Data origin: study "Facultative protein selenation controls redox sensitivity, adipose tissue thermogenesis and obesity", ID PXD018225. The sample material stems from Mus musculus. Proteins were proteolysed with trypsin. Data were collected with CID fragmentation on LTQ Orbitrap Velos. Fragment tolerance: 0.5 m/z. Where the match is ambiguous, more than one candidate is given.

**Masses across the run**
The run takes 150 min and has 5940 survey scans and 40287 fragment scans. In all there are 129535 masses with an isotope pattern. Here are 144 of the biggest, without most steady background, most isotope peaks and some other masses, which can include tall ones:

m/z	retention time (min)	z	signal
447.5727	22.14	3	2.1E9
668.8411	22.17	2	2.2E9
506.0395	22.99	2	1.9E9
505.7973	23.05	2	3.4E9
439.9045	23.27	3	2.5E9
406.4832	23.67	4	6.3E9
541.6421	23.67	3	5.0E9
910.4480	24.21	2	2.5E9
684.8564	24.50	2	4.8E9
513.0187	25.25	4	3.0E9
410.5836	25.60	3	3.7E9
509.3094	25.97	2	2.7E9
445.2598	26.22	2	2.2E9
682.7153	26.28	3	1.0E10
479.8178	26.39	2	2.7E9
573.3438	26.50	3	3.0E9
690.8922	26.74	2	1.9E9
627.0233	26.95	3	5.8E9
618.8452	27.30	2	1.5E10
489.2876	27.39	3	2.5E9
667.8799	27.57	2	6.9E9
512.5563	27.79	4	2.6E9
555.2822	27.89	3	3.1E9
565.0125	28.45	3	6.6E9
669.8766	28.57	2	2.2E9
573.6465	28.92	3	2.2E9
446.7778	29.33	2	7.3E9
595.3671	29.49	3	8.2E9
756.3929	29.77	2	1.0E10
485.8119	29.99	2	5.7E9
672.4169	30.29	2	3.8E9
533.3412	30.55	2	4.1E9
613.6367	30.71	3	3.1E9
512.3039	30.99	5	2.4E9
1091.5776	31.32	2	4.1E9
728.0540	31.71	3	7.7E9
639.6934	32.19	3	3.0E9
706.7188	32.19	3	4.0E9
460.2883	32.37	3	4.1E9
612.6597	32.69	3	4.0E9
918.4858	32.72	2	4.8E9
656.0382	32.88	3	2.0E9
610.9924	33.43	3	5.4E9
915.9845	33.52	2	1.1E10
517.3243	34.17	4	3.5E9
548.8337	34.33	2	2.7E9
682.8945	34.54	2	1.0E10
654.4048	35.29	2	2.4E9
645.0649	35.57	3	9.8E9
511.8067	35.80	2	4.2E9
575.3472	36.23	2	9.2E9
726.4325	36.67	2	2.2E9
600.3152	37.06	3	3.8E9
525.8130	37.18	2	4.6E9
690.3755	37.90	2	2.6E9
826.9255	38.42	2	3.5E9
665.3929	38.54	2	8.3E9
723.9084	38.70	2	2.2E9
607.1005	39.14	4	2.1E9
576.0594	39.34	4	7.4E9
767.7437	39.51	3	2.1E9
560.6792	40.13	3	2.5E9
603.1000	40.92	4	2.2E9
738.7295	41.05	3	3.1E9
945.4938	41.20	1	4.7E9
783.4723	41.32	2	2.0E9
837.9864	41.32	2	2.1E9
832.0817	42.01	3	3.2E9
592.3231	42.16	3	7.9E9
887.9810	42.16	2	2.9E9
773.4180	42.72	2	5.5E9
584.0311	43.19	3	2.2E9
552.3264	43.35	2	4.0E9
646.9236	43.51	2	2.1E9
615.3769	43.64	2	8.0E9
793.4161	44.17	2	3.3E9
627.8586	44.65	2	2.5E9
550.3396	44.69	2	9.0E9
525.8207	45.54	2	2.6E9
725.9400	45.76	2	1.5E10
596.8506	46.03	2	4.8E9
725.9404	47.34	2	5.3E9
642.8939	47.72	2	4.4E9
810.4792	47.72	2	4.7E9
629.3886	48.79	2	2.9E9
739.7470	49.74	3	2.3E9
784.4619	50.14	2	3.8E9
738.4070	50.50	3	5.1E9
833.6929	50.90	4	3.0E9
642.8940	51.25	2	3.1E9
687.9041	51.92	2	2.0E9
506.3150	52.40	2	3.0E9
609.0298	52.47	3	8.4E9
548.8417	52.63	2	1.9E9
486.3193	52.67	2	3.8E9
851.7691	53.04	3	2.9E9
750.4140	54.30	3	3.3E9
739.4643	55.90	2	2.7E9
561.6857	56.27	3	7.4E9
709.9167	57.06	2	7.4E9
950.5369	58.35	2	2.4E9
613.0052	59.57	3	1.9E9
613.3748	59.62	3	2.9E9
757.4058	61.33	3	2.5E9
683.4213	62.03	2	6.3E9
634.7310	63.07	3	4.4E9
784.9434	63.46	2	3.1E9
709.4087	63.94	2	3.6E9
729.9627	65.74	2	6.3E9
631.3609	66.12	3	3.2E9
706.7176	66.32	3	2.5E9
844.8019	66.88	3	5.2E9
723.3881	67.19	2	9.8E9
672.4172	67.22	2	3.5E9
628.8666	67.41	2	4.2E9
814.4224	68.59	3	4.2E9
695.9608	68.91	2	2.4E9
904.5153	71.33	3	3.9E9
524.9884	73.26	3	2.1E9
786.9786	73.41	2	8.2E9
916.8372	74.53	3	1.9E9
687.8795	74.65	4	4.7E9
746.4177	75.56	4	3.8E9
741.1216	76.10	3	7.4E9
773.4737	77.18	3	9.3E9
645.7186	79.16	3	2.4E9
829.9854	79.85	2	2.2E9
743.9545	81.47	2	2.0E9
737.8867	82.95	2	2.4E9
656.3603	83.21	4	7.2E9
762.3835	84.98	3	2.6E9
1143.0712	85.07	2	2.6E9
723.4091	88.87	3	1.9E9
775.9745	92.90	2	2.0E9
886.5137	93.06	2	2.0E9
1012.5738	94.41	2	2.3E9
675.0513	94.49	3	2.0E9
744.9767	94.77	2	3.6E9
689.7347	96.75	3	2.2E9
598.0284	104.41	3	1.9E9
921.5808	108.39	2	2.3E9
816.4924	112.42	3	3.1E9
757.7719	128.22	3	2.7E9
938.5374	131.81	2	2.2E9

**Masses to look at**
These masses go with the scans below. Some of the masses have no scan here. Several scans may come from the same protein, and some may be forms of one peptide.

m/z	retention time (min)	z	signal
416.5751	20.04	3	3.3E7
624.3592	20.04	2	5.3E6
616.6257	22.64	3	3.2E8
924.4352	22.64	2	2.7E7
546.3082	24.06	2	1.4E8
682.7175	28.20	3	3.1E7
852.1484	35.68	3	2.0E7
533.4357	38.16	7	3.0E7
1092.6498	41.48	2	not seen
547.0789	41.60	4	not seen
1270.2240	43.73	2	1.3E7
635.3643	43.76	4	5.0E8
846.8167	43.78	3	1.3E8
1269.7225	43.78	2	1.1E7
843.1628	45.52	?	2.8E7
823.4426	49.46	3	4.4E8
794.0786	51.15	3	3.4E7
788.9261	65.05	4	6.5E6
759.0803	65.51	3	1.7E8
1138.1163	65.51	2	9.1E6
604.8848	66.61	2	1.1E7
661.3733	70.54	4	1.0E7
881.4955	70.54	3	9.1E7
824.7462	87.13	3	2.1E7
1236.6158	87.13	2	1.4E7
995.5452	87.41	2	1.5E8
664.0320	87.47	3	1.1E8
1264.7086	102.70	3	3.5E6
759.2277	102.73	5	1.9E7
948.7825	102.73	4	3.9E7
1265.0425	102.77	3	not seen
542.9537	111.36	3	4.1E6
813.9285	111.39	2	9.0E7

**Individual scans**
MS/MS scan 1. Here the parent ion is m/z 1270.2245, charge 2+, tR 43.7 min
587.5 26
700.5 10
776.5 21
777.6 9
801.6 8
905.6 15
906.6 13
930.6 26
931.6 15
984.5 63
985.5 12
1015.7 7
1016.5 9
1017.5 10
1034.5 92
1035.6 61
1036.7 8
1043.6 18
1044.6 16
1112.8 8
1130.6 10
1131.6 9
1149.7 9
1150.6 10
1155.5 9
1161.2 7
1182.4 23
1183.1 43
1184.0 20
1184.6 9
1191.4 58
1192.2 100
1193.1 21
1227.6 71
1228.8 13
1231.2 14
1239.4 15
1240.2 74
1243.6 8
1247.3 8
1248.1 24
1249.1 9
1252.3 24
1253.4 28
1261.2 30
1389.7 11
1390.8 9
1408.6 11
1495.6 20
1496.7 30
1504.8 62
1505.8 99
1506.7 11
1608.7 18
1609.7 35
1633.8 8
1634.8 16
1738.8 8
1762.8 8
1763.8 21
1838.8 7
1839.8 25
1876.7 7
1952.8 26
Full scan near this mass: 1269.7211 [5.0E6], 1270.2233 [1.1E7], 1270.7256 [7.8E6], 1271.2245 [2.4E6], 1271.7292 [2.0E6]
Putative peptide: [+229.1629]-K[+229.1629]LTELSMQDEELMK[+229.1629]R with an M+1 precursor (0.85) or [+229.1629]-K[+229.1629]LTELSMQ[+0.9840]DEELMK[+229.1629]R (0.10)
Protein: Mitochondrial import inner membrane translocase subunit Tim10 (Timm10, P62073)
Fragment assignments under the best match:
587.5  b1
700.5  b2
776.5  y4
777.6  y4 isotope
801.6  b3
905.6  y5
930.6  b4
931.6  b4 isotope
1015.7  a5
1016.5  y6-H2O
1017.5  y6-NH3
1034.5  y6
1035.6  y6 isotope
1043.6  b5
1130.6  b6
1149.7  y7
1183.1  b14++
1389.7  b8
1390.8  b8 isotope
1408.6  y9
1495.6  y10
1504.8  b9
1608.7  y11
1633.8  b10
1762.8  b11
1838.8  y13

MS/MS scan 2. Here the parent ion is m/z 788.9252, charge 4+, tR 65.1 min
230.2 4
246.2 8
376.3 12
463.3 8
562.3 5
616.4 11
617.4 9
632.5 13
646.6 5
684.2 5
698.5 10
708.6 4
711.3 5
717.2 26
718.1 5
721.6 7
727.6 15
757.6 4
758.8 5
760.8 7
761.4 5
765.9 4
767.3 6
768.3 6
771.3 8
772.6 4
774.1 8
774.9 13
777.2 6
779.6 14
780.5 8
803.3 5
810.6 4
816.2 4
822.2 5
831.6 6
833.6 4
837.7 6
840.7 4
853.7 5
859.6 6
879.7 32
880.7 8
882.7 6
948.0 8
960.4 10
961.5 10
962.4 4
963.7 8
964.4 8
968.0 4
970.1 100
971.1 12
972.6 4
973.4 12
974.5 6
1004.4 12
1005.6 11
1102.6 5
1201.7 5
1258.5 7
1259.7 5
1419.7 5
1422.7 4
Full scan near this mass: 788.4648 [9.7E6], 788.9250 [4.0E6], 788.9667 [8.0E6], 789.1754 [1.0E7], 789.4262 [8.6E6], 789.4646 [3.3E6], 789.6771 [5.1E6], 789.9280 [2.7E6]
Putative peptide: [+229.1629]-VALLMTDGIDHPK[+229.1629]SPDVQSISEDAR (0.95)
Protein: Collagen alpha-1(XXVIII) chain (Col28a1, Q2UY11)
Fragment assignments:
246.2  y2
632.5  y15+++
698.5  b11++
717.2  b16+++
727.6  y18+++
757.6  b5
777.2  y7
879.7  y14++
948.0  y15++
960.4  b14-H2O++ or b14-NH3++
970.1  b23+++
973.4  b7
974.5  b7 isotope
1004.4  y9
1258.5  b10
1259.7  b10 isotope

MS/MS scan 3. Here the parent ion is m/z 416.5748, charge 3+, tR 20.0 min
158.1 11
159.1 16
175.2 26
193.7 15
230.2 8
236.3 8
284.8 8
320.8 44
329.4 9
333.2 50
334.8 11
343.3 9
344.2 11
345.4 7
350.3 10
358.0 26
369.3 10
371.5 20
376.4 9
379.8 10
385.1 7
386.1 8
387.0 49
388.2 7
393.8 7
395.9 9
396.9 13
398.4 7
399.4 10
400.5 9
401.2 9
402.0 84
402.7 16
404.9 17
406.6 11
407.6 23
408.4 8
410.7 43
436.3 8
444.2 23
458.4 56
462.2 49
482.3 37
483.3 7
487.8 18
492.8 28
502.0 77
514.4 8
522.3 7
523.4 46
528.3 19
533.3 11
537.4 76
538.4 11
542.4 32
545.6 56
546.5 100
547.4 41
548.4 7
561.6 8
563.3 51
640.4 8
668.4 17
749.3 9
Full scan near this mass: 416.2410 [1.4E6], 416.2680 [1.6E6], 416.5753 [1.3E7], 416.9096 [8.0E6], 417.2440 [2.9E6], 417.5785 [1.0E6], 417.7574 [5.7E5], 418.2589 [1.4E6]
Putative peptide: [+229.1629]-RLWTESAR (0.99)
Protein: Retinol dehydrogenase 13 (Rdh13, Q8CEE7)
Fragment assignments:
159.1  immonium W
175.2  y1
193.7  b1++
333.2  y3
343.3  b3++
393.8  b4++
410.7  prec-H2O+++
458.4  b5++
462.2  y4
502.0  b6++
537.4  b7++
563.3  y5
668.4  b3-NH3
749.3  y6

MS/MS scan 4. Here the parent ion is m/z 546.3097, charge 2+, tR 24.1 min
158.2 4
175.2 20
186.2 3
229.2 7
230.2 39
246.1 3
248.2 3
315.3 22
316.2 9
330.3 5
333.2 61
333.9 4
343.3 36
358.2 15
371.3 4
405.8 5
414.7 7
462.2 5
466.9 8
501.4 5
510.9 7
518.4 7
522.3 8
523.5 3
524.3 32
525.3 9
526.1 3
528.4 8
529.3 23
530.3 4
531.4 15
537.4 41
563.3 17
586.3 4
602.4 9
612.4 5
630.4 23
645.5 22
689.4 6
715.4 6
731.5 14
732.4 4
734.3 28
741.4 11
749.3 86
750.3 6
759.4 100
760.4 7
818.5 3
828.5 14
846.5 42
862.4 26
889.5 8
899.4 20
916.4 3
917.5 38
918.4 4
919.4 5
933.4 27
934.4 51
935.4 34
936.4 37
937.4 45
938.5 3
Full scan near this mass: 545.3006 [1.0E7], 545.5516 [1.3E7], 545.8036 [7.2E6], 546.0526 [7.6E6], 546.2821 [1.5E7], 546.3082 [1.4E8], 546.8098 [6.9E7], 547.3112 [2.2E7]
Relative to scan 3, this peptide measures about 156.10 Da lighter. Shared peaks include scan 3's y1, y3, y4, y5 and y6.
Putative peptide: [+229.1629]-LWTESAR (0.99)
Protein: Retinol dehydrogenase 13 (Rdh13, Q8CEE7)
Fragment assignments:
158.2  y1-NH3
175.2  y1
229.2  y2-NH3
246.1  y2
315.3  a1
333.2  y3
343.3  b1
462.2  y4
501.4  a2
529.3  b2
530.3  b2 isotope
537.4  prec-H2O++
563.3  y5
602.4  a3
612.4  b3-H2O
630.4  b3
731.5  a4 or y6-H2O
741.4  b4-H2O
749.3  y6
750.3  y6 isotope
759.4  b4
760.4  b4 isotope
818.5  a5
828.5  b5-H2O
846.5  b5
899.4  b6-H2O
917.5  b6
918.4  b6 isotope

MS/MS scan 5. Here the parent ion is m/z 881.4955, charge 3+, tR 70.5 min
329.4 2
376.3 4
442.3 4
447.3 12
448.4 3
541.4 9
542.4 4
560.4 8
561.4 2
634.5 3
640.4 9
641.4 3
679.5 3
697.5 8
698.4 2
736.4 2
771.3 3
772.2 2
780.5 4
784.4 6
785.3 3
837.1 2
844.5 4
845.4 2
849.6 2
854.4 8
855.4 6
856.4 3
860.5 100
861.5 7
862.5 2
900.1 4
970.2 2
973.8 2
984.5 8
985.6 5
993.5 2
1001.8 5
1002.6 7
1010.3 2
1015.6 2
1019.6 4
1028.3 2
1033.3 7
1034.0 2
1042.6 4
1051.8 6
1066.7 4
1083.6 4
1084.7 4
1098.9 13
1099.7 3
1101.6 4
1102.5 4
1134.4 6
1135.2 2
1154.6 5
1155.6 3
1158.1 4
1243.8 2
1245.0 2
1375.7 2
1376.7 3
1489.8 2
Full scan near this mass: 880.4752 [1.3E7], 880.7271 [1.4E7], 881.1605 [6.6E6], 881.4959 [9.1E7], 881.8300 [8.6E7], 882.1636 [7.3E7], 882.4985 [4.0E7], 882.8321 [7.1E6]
Putative peptide: [+229.1629]-VLVVGM[+15.9949]GNSGTDIAVEASHLAK[+229.1629] (0.99)
Protein: Flavin-containing monooxygenase 1 (Fmo1, P50285)
Fragment assignments:
376.3  y1
442.3  b2
447.3  y2
448.4  y2 isotope
541.4  b3
560.4  y3
561.4  y3 isotope
634.5  y10++
640.4  b4
641.4  b4 isotope
697.5  b5 or y4
780.5  b14++
784.4  y5
785.3  y5 isotope
844.5  b6
845.4  b6 isotope
900.1  y16++
984.5  y7
985.6  y7 isotope
1015.6  b8
1051.8  y19++
1083.6  y8
1084.7  b9-H2O
1098.9  b20++
1102.5  b9
1154.6  y9
1155.6  y9 isotope
1375.7  b12

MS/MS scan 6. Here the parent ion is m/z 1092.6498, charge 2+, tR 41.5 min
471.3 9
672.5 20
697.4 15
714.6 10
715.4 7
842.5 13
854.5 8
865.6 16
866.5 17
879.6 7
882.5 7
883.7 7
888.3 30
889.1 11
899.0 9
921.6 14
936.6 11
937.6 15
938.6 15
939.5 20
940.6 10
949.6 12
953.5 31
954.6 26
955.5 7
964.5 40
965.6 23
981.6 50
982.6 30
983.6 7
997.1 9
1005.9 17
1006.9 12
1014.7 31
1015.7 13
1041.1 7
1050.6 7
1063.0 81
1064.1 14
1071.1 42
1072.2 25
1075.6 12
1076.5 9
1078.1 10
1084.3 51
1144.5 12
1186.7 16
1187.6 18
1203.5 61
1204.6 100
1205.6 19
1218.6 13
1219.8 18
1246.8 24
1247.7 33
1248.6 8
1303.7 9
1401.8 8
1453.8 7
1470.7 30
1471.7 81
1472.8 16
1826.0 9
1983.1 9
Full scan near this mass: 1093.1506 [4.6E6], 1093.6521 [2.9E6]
Putative peptide: [+229.1629]-LQSRPAVPPAPGPGQLTLR (0.99)
Protein: Synaptic vesicle membrane protein VAT-1 homolog (Vat1, Q62465)
Fragment assignments:
471.3  b2
672.5  b11++
697.4  b4-NH3
714.6  b4
854.5  a6
865.6  b6-NH3
882.5  b6
921.6  y18++ or y9-NH3
938.6  y9
953.5  a7
964.5  b7-NH3
965.6  b7-NH3 isotope
981.6  b7
982.6  b7 isotope
1050.6  a8
1186.7  y12-NH3
1203.5  y12
1246.8  b10
1453.8  y15-NH3
1470.7  y15

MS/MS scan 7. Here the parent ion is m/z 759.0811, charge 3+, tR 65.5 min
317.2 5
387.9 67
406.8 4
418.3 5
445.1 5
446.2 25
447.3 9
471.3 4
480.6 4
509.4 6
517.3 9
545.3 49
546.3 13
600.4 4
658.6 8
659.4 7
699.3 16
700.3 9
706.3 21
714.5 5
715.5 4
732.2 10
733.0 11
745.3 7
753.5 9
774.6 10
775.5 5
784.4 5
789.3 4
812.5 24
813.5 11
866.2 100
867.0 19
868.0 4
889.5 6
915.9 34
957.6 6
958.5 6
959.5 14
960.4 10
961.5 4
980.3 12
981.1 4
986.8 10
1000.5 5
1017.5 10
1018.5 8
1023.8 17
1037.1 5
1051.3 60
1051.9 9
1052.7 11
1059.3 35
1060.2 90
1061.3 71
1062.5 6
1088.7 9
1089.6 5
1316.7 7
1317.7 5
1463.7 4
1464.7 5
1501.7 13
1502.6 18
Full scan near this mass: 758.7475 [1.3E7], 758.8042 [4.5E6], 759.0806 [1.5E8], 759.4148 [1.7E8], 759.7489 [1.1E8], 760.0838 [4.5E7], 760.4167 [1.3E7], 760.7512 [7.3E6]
Putative peptide: [+229.1629]-SEVPGIFC[+125.0477]AGADLK[+229.1629]ER (0.99)
Protein: Methylglutaconyl-CoA hydratase, mitochondrial (Auh, Q9JLZ3)
Fragment assignments:
317.2  b1
387.9  y4++
418.3  a2
446.2  b2
447.3  b2 isotope
509.4  y7++
517.3  a3
545.3  b3 or y8++
699.3  b5
732.2  y10++
774.6  y4
775.5  y4 isotope
784.4  a6
812.5  b6
813.5  b6 isotope
866.2  y13++
889.5  y5
915.9  y14++
959.5  b7
980.3  y15++
986.8  b14++
1000.5  y7-NH3
1017.5  y7
1018.5  y7 isotope
1051.3  b15++
1088.7  y8
1089.6  y8 isotope
1316.7  y9
1317.7  y9 isotope
1463.7  y10
1501.7  b12

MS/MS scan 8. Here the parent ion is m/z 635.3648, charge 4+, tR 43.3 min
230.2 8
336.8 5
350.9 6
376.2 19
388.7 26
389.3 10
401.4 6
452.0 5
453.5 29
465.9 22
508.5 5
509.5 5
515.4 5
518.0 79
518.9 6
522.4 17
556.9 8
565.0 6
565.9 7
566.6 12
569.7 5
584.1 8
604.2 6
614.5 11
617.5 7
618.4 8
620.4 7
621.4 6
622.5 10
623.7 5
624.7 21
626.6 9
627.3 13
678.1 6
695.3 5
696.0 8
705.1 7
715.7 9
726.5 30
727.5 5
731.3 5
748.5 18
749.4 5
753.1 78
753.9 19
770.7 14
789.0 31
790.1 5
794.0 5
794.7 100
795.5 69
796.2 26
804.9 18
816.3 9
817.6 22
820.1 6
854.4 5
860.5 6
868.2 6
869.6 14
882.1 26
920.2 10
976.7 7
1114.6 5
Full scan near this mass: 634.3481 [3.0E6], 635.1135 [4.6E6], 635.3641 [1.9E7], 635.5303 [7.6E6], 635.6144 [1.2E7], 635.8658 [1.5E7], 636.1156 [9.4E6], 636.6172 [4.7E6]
Putative peptide: [+229.1629]-K[+229.1629]LTELSMQDEELMK[+229.1629]R (0.99)
Protein: Mitochondrial import inner membrane translocase subunit Tim10 (Timm10, P62073)
Fragment assignments:
350.9  b2++
388.7  y4++
401.4  b3++
453.5  y5++
465.9  b4++
515.4  y2-NH3
518.0  y6++
522.4  b5++
565.9  b6++
622.5  b7-H2O++
705.1  y9++
748.5  y10++
753.1  b9++
789.0  b14+++
804.9  y11++
817.6  b10++
869.6  y12++
882.1  b11++
920.2  y13++
976.7  y14++

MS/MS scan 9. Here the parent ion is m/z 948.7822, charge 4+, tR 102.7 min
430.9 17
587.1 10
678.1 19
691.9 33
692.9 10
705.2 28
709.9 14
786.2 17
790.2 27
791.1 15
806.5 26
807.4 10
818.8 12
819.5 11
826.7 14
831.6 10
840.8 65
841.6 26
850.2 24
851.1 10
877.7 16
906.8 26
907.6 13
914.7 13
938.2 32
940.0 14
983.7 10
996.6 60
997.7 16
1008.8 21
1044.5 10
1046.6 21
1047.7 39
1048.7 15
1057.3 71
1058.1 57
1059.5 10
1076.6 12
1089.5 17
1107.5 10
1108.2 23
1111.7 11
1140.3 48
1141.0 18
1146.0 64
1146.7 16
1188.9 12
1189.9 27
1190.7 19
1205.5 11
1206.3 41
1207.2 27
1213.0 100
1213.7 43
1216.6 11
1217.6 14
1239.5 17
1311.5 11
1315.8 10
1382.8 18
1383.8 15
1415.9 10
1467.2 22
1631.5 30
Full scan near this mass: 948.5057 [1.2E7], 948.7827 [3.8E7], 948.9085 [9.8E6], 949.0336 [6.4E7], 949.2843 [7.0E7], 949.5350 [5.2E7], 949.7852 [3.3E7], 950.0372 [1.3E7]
Putative peptide: [+229.1629]-QGLYDRLPPLPVTPGMEGAGVVVAVGEGVGDRK[+229.1629] (0.99)
Protein: Synaptic vesicle membrane protein VAT-1 homolog (Vat1, Q62465)
Fragment assignments:
430.9  y6++
587.1  b8++
691.9  b10++
705.2  y20+++
786.2  y14++
790.2  b12++
806.5  b5
807.4  b5 isotope
840.8  b13++
850.2  y16++
906.8  y26+++
914.7  y17++
996.6  y28+++
1008.8  y19++
1046.6  y8
1047.7  b17++
1057.3  y20++
1076.6  b18++
1111.7  b19++
1140.3  b20++
1146.0  y32+++ or y9
1189.9  b21++
1216.6  y10
1239.5  b22++
1315.8  y11
1382.8  b10
1383.8  b10 isotope
1415.9  y27++
1467.2  b27++

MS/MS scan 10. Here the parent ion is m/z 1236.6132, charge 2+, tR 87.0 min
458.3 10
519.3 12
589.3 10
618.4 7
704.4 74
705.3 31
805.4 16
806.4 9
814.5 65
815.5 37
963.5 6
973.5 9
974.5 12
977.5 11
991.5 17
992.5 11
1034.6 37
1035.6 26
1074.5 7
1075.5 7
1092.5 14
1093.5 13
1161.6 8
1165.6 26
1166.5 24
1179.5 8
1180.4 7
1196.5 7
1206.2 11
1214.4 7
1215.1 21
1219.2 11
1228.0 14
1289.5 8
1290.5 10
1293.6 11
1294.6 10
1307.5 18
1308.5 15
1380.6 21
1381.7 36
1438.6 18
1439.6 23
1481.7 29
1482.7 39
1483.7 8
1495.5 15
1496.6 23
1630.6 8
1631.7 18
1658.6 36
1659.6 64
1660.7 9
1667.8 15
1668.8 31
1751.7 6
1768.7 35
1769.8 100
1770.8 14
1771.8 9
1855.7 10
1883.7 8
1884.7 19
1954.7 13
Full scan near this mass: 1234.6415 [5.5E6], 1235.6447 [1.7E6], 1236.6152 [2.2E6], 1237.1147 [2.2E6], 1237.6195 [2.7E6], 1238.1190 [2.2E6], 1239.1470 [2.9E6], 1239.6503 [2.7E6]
Putative peptide: [+229.1629]-EVMDTWTSQMGYPVVTVSGR (0.99)
Protein: Glutamyl aminopeptidase (Enpep, P16406)
Fragment assignments:
458.3  b2
519.3  y5
589.3  b3
618.4  y6
704.4  b4
705.3  b4 isotope
805.4  b5
806.4  b5 isotope
814.5  y8
815.5  y8 isotope
963.5  a6
973.5  b6-H2O
977.5  y9
991.5  b6
992.5  b6 isotope
1034.6  y10
1035.6  y10 isotope
1074.5  b7-H2O
1092.5  b7
1161.6  b8-H2O
1165.6  y11
1166.5  y11 isotope
1179.5  b8
1180.4  b8 isotope
1289.5  b9-H2O
1290.5  b9-NH3
1293.6  y12
1294.6  y12 isotope
1307.5  b9
1308.5  b9 isotope
1380.6  y13
1438.6  b10
1481.7  y14
1495.5  b11
1658.6  b12
1667.8  y15
1751.7  y16-NH3
1768.7  y16
1883.7  y17

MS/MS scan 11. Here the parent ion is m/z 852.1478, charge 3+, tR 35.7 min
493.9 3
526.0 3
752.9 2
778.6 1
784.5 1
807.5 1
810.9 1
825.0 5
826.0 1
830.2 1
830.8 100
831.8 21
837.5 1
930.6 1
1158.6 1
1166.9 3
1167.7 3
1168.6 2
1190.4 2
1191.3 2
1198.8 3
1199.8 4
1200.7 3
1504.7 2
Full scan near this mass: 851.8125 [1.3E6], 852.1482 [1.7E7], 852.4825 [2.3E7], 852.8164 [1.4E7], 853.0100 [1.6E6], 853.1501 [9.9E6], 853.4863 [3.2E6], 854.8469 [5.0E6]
Putative peptide: [+229.1629]-K[+229.1629]LTELSMQDEELM[+15.9949]K[+229.1629]R (0.55)
Protein: Mitochondrial import inner membrane translocase subunit Tim10 (Timm10, P62073), if the peptide is right
Fragment assignments:
526.0  y6++
930.6  b4
1504.7  b9

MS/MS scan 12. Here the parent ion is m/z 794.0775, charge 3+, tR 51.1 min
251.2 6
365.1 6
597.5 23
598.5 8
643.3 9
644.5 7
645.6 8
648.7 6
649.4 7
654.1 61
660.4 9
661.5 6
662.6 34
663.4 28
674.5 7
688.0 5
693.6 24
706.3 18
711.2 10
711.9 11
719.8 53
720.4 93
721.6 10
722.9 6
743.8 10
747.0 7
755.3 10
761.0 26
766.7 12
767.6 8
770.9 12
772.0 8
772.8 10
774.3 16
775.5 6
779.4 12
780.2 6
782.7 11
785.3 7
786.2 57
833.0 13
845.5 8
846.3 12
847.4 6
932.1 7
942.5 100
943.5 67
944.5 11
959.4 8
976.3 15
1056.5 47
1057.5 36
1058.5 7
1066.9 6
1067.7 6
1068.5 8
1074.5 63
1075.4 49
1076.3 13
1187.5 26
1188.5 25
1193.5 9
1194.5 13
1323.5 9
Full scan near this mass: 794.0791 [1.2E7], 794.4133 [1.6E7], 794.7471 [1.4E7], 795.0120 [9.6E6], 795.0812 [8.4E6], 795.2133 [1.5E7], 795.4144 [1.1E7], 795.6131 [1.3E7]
Putative peptide: unknown

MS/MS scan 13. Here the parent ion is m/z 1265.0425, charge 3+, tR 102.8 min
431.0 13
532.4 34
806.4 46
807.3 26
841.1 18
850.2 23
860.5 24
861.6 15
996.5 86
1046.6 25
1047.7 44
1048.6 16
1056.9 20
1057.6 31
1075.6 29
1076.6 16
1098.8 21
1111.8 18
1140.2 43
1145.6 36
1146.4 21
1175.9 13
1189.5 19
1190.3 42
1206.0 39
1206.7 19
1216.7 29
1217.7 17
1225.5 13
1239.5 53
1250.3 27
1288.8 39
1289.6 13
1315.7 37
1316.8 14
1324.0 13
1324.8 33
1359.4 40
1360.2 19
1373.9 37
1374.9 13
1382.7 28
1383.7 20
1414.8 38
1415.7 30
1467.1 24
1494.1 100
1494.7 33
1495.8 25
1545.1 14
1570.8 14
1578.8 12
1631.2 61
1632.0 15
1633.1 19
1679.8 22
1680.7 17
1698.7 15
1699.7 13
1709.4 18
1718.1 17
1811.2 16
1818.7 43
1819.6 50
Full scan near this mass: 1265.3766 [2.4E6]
Putative peptide: [+229.1629]-QGLYDRLPPLPVTPGMEGAGVVVAVGEGVGDRK[+229.1629] with an M+1 precursor (0.90) or [+229.1629]-Q[+0.9840]GLYDRLPPLPVTPGMEGAGVVVAVGEGVGDRK[+229.1629] (0.05)
Protein: Synaptic vesicle membrane protein VAT-1 homolog (Vat1, Q62465)
Fragment assignments under the best match:
431.0  y6++
532.4  y2
806.4  b5
807.3  b5 isotope
850.2  y16++
860.5  y6
861.6  y6 isotope
996.5  y28+++
1046.6  y8
1047.7  b17++
1056.9  y20++
1075.6  b7
1076.6  b7 isotope
1098.8  y21-H2O++
1111.8  b19++
1140.2  b20++
1145.6  y9
1146.4  y9 isotope
1189.5  b21++
1206.0  y23++
1216.7  y10
1217.7  y10 isotope
1239.5  b22++
1288.8  b23++
1315.7  y11
1316.8  y11 isotope
1324.0  b24++
1359.4  y26++
1373.9  b25++
1382.7  b10
1383.7  b10 isotope
1414.8  y12
1467.1  b27++
1494.1  y28++
1545.1  b29++
1570.8  y14
1578.8  b12
1631.2  b31++
1633.1  y30++
1679.8  b13
1680.7  b13 isotope
1718.1  y32++

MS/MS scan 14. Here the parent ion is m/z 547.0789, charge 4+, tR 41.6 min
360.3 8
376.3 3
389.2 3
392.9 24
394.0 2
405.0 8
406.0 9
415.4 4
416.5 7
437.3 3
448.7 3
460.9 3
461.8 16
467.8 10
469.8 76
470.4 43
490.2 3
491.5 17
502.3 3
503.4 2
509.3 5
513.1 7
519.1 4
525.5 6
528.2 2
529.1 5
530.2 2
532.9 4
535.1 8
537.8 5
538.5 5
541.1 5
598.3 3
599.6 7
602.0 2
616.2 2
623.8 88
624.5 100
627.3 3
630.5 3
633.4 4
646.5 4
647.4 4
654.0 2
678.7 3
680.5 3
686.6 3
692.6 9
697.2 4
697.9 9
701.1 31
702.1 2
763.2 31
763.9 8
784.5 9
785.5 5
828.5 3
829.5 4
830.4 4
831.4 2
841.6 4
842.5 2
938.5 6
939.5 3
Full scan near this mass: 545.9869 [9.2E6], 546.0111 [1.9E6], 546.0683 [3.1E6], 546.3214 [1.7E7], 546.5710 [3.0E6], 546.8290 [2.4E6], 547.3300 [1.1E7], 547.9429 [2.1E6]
Putative peptide: [+229.1629]-LQSRPAVPPAPGPGQLTLR with an M+1 precursor (0.90)
Protein: Synaptic vesicle membrane protein VAT-1 homolog (Vat1, Q62465)
Fragment assignments:
389.2  y3
392.9  y7++
469.8  y9++
491.5  b7++
502.3  y4
623.8  b10++
630.5  y5
701.1  b12++
784.5  y7
785.5  y7 isotope
841.6  y8
842.5  y8 isotope
938.5  y9
939.5  y9 isotope

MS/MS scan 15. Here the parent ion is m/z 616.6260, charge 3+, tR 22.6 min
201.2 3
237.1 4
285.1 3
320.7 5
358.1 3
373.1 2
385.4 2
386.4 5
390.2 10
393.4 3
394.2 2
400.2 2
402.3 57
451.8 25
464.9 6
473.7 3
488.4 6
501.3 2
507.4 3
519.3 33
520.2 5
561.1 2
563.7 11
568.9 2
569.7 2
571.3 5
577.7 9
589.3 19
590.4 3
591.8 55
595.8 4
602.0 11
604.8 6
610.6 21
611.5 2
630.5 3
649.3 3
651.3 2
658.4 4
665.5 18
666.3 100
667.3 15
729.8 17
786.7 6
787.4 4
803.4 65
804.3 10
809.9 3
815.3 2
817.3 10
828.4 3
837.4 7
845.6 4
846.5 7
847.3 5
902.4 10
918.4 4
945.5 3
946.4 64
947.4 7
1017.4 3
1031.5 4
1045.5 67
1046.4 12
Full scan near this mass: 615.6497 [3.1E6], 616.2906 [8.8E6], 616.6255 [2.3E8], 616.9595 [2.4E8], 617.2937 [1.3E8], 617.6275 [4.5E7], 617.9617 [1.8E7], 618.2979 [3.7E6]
Putative peptide: [+229.1629]-GSNTC[+125.0477]EVHFENTR (0.99)
Protein: Complex I assembly factor ACAD9, mitochondrial (Acad9, Q8JZN5)
Fragment assignments:
373.1  y3-NH3
390.2  y3
402.3  y6++
451.8  y7++
473.7  b6++
488.4  b3
501.3  y4-H2O
519.3  y4
520.2  y4 isotope
571.3  b4-H2O
589.3  b4
590.4  b4 isotope
591.8  b8++
610.6  prec-H2O+++
630.5  y9++
649.3  y5-NH3
665.5  b9++
666.3  y5
667.3  y5 isotope
729.8  b10++
803.4  y6
804.3  y6 isotope
817.3  b5
837.4  b12++
902.4  y7
946.4  b6
947.4  b6 isotope
1031.5  y8
1045.5  b7
1046.4  b7 isotope

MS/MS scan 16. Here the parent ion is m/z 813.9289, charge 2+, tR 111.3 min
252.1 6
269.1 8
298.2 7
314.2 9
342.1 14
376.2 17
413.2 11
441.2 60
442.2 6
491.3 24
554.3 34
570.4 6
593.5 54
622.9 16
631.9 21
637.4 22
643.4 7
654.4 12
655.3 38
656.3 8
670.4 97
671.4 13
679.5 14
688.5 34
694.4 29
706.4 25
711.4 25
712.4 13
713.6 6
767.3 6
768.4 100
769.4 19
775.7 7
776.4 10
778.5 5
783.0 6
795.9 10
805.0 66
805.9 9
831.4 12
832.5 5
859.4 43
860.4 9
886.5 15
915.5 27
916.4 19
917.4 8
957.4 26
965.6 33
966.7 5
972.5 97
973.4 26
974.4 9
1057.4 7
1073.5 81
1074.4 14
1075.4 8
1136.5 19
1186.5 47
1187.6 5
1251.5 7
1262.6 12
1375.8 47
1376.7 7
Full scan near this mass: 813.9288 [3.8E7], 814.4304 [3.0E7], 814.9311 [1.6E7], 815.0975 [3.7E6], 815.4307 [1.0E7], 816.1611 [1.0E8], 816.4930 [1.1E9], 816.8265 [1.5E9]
Putative peptide: C[+125.0477]LVLTGFGGYDK[+229.1629] (0.99)
Protein: Synaptic vesicle membrane protein VAT-1 homolog (Vat1, Q62465)
Fragment assignments:
314.2  a2
342.1  b2
376.2  y1
413.2  a3
441.2  b3
442.2  b3 isotope
491.3  y2
554.3  b4
637.4  b5-H2O or y3-NH3
643.4  y10++
654.4  y3
655.3  b5
656.3  b5 isotope
694.4  b6-H2O or y4-NH3
711.4  y4
768.4  y5
769.4  y5 isotope
805.0  prec-H2O++
831.4  a7
859.4  b7
860.4  b7 isotope
915.5  y6
972.5  y7
1073.5  y8
1074.4  y8 isotope
1136.5  b10
1186.5  y9
1187.6  y9 isotope
1251.5  b11

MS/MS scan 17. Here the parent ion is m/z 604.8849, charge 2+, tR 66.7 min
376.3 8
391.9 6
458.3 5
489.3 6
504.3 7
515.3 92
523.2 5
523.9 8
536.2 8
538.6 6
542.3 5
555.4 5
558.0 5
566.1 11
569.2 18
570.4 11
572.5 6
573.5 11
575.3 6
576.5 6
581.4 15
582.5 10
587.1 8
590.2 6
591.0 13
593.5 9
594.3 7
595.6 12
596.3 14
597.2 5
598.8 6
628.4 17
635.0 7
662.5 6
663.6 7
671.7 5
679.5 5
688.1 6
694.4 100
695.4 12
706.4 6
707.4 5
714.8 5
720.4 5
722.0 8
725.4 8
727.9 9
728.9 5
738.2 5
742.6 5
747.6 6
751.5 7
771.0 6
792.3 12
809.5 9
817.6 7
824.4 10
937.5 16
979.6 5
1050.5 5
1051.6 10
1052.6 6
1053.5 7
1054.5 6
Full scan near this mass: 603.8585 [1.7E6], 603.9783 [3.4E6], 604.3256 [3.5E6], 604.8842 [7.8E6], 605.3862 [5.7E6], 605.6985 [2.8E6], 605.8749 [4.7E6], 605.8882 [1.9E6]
Putative peptide: [+229.1629]-GIDIPVLPR (0.99)
Protein: Phosphatidylinositol 4,5-bisphosphate 3-kinase catalytic subunit gamma isoform (Pik3cg, Q9JHG7)
Fragment assignments:
515.3  b3
581.4  y5
628.4  b4
694.4  y6
695.4  y6 isotope
725.4  b5
792.3  y7-NH3
809.5  y7
824.4  b6
937.5  b7

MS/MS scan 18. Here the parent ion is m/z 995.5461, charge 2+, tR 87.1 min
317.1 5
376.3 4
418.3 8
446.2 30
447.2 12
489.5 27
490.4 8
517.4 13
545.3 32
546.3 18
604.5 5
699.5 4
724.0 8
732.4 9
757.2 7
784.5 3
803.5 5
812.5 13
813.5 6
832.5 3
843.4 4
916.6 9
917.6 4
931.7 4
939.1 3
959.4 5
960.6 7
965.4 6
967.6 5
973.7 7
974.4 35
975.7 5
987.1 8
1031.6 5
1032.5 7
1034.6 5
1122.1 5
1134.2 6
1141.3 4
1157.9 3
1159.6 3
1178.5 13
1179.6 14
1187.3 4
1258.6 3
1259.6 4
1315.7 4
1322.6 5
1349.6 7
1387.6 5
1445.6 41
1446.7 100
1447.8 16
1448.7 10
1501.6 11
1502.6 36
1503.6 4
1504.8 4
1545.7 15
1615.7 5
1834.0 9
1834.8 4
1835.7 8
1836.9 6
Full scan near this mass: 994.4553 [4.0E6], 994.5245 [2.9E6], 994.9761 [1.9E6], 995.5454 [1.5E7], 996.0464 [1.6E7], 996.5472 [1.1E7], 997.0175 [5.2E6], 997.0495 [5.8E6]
Against scan 7, this peptide measures about 285.14 Da lighter. Shared peaks include scan 7's b1, b2, b5, b6, b7 and b12. Shifted by that mass: that scan's y4 to 489.5 (y2 here), y5 to 604.5 (y3 here), y7 to 732.4 (y5 here), y8 to 803.5 (y6 here), y9 to 1031.6 (y7 here).
Putative peptide: [+229.1629]-SEVPGIFC[+125.0477]AGADLK[+229.1629] (0.99)
Protein: Methylglutaconyl-CoA hydratase, mitochondrial (Auh, Q9JLZ3)
Fragment assignments:
317.1  b1
376.3  y1
418.3  a2
446.2  b2
447.2  b2 isotope
489.5  y2
490.4  y2 isotope
517.4  a3
545.3  b3
604.5  y3
699.5  b5
732.4  y5
784.5  a6
803.5  y6
812.5  b6
813.5  b6 isotope
959.4  b7
1031.6  y7
1159.6  a8
1178.5  y8
1258.6  b9
1315.7  b10
1445.6  y11
1501.6  b12

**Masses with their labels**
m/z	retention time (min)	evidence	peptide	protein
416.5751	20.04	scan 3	[+229.1629]-RLWTESAR	Rdh13
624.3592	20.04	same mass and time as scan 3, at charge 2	[+229.1629]-RLWTESAR	Rdh13
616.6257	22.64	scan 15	[+229.1629]-GSNTC[+125.0477]EVHFENTR	Acad9
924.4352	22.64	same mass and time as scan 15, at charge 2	[+229.1629]-GSNTC[+125.0477]EVHFENTR	Acad9
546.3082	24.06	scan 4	[+229.1629]-LWTESAR	Rdh13
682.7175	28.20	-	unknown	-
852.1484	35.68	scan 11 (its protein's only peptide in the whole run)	[+229.1629]-K[+229.1629]LTELSMQDEELM[+15.9949]K[+229.1629]R (uncertain)	Timm10, if the peptide is right (rests on one peptide)
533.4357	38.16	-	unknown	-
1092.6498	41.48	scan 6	[+229.1629]-LQSRPAVPPAPGPGQLTLR	Vat1
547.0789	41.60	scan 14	[+229.1629]-LQSRPAVPPAPGPGQLTLR with an M+1 precursor	Vat1
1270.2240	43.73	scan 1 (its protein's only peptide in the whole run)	[+229.1629]-K[+229.1629]LTELSMQDEELMK[+229.1629]R with an M+1 precursor	Timm10 (rests on one peptide)
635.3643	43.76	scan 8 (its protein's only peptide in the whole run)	[+229.1629]-K[+229.1629]LTELSMQDEELMK[+229.1629]R	Timm10 (rests on one peptide)
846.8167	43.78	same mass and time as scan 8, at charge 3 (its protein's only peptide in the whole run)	[+229.1629]-K[+229.1629]LTELSMQDEELMK[+229.1629]R	Timm10 (rests on one peptide)
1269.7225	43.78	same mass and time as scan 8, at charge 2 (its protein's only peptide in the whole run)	[+229.1629]-K[+229.1629]LTELSMQDEELMK[+229.1629]R	Timm10 (rests on one peptide)
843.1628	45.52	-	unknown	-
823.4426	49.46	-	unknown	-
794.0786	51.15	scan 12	unknown	-
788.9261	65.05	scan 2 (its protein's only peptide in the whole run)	[+229.1629]-VALLMTDGIDHPK[+229.1629]SPDVQSISEDAR	Col28a1 (rests on one peptide)
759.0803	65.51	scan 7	[+229.1629]-SEVPGIFC[+125.0477]AGADLK[+229.1629]ER	Auh
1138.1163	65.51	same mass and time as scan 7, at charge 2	[+229.1629]-SEVPGIFC[+125.0477]AGADLK[+229.1629]ER	Auh
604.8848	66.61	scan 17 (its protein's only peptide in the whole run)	[+229.1629]-GIDIPVLPR	Pik3cg (rests on one peptide)
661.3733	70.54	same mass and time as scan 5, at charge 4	[+229.1629]-VLVVGM[+15.9949]GNSGTDIAVEASHLAK[+229.1629]	Fmo1
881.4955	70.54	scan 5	[+229.1629]-VLVVGM[+15.9949]GNSGTDIAVEASHLAK[+229.1629]	Fmo1
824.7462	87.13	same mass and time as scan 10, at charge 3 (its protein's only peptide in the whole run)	[+229.1629]-EVMDTWTSQMGYPVVTVSGR	Enpep (rests on one peptide)
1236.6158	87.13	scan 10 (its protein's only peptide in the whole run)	[+229.1629]-EVMDTWTSQMGYPVVTVSGR	Enpep (rests on one peptide)
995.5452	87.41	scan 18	[+229.1629]-SEVPGIFC[+125.0477]AGADLK[+229.1629]	Auh
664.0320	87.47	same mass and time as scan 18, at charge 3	[+229.1629]-SEVPGIFC[+125.0477]AGADLK[+229.1629]	Auh
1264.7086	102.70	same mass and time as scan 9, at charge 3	[+229.1629]-QGLYDRLPPLPVTPGMEGAGVVVAVGEGVGDRK[+229.1629]	Vat1
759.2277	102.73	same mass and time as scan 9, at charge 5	[+229.1629]-QGLYDRLPPLPVTPGMEGAGVVVAVGEGVGDRK[+229.1629]	Vat1
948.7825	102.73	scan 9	[+229.1629]-QGLYDRLPPLPVTPGMEGAGVVVAVGEGVGDRK[+229.1629]	Vat1
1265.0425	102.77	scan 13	[+229.1629]-QGLYDRLPPLPVTPGMEGAGVVVAVGEGVGDRK[+229.1629] with an M+1 precursor	Vat1
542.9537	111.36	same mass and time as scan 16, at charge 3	C[+125.0477]LVLTGFGGYDK[+229.1629]	Vat1
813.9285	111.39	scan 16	C[+125.0477]LVLTGFGGYDK[+229.1629]	Vat1

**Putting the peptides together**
- Scans 3 and 4: 2 peptides of Retinol dehydrogenase 13 (Rdh13, Q8CEE7). These scans cover residues 308-315 of its 334 residues.
- Scans 6, 9, 13, 14 and 16: 3 peptides of Synaptic vesicle membrane protein VAT-1 homolog (Vat1, Q62465). These scans cover residues 63-74, 77-95 and 110-142 of its 406 residues.
- Scans 7 and 18: 2 peptides of Methylglutaconyl-CoA hydratase, mitochondrial (Auh, Q9JLZ3). These scans cover residues 106-121 of its 314 residues.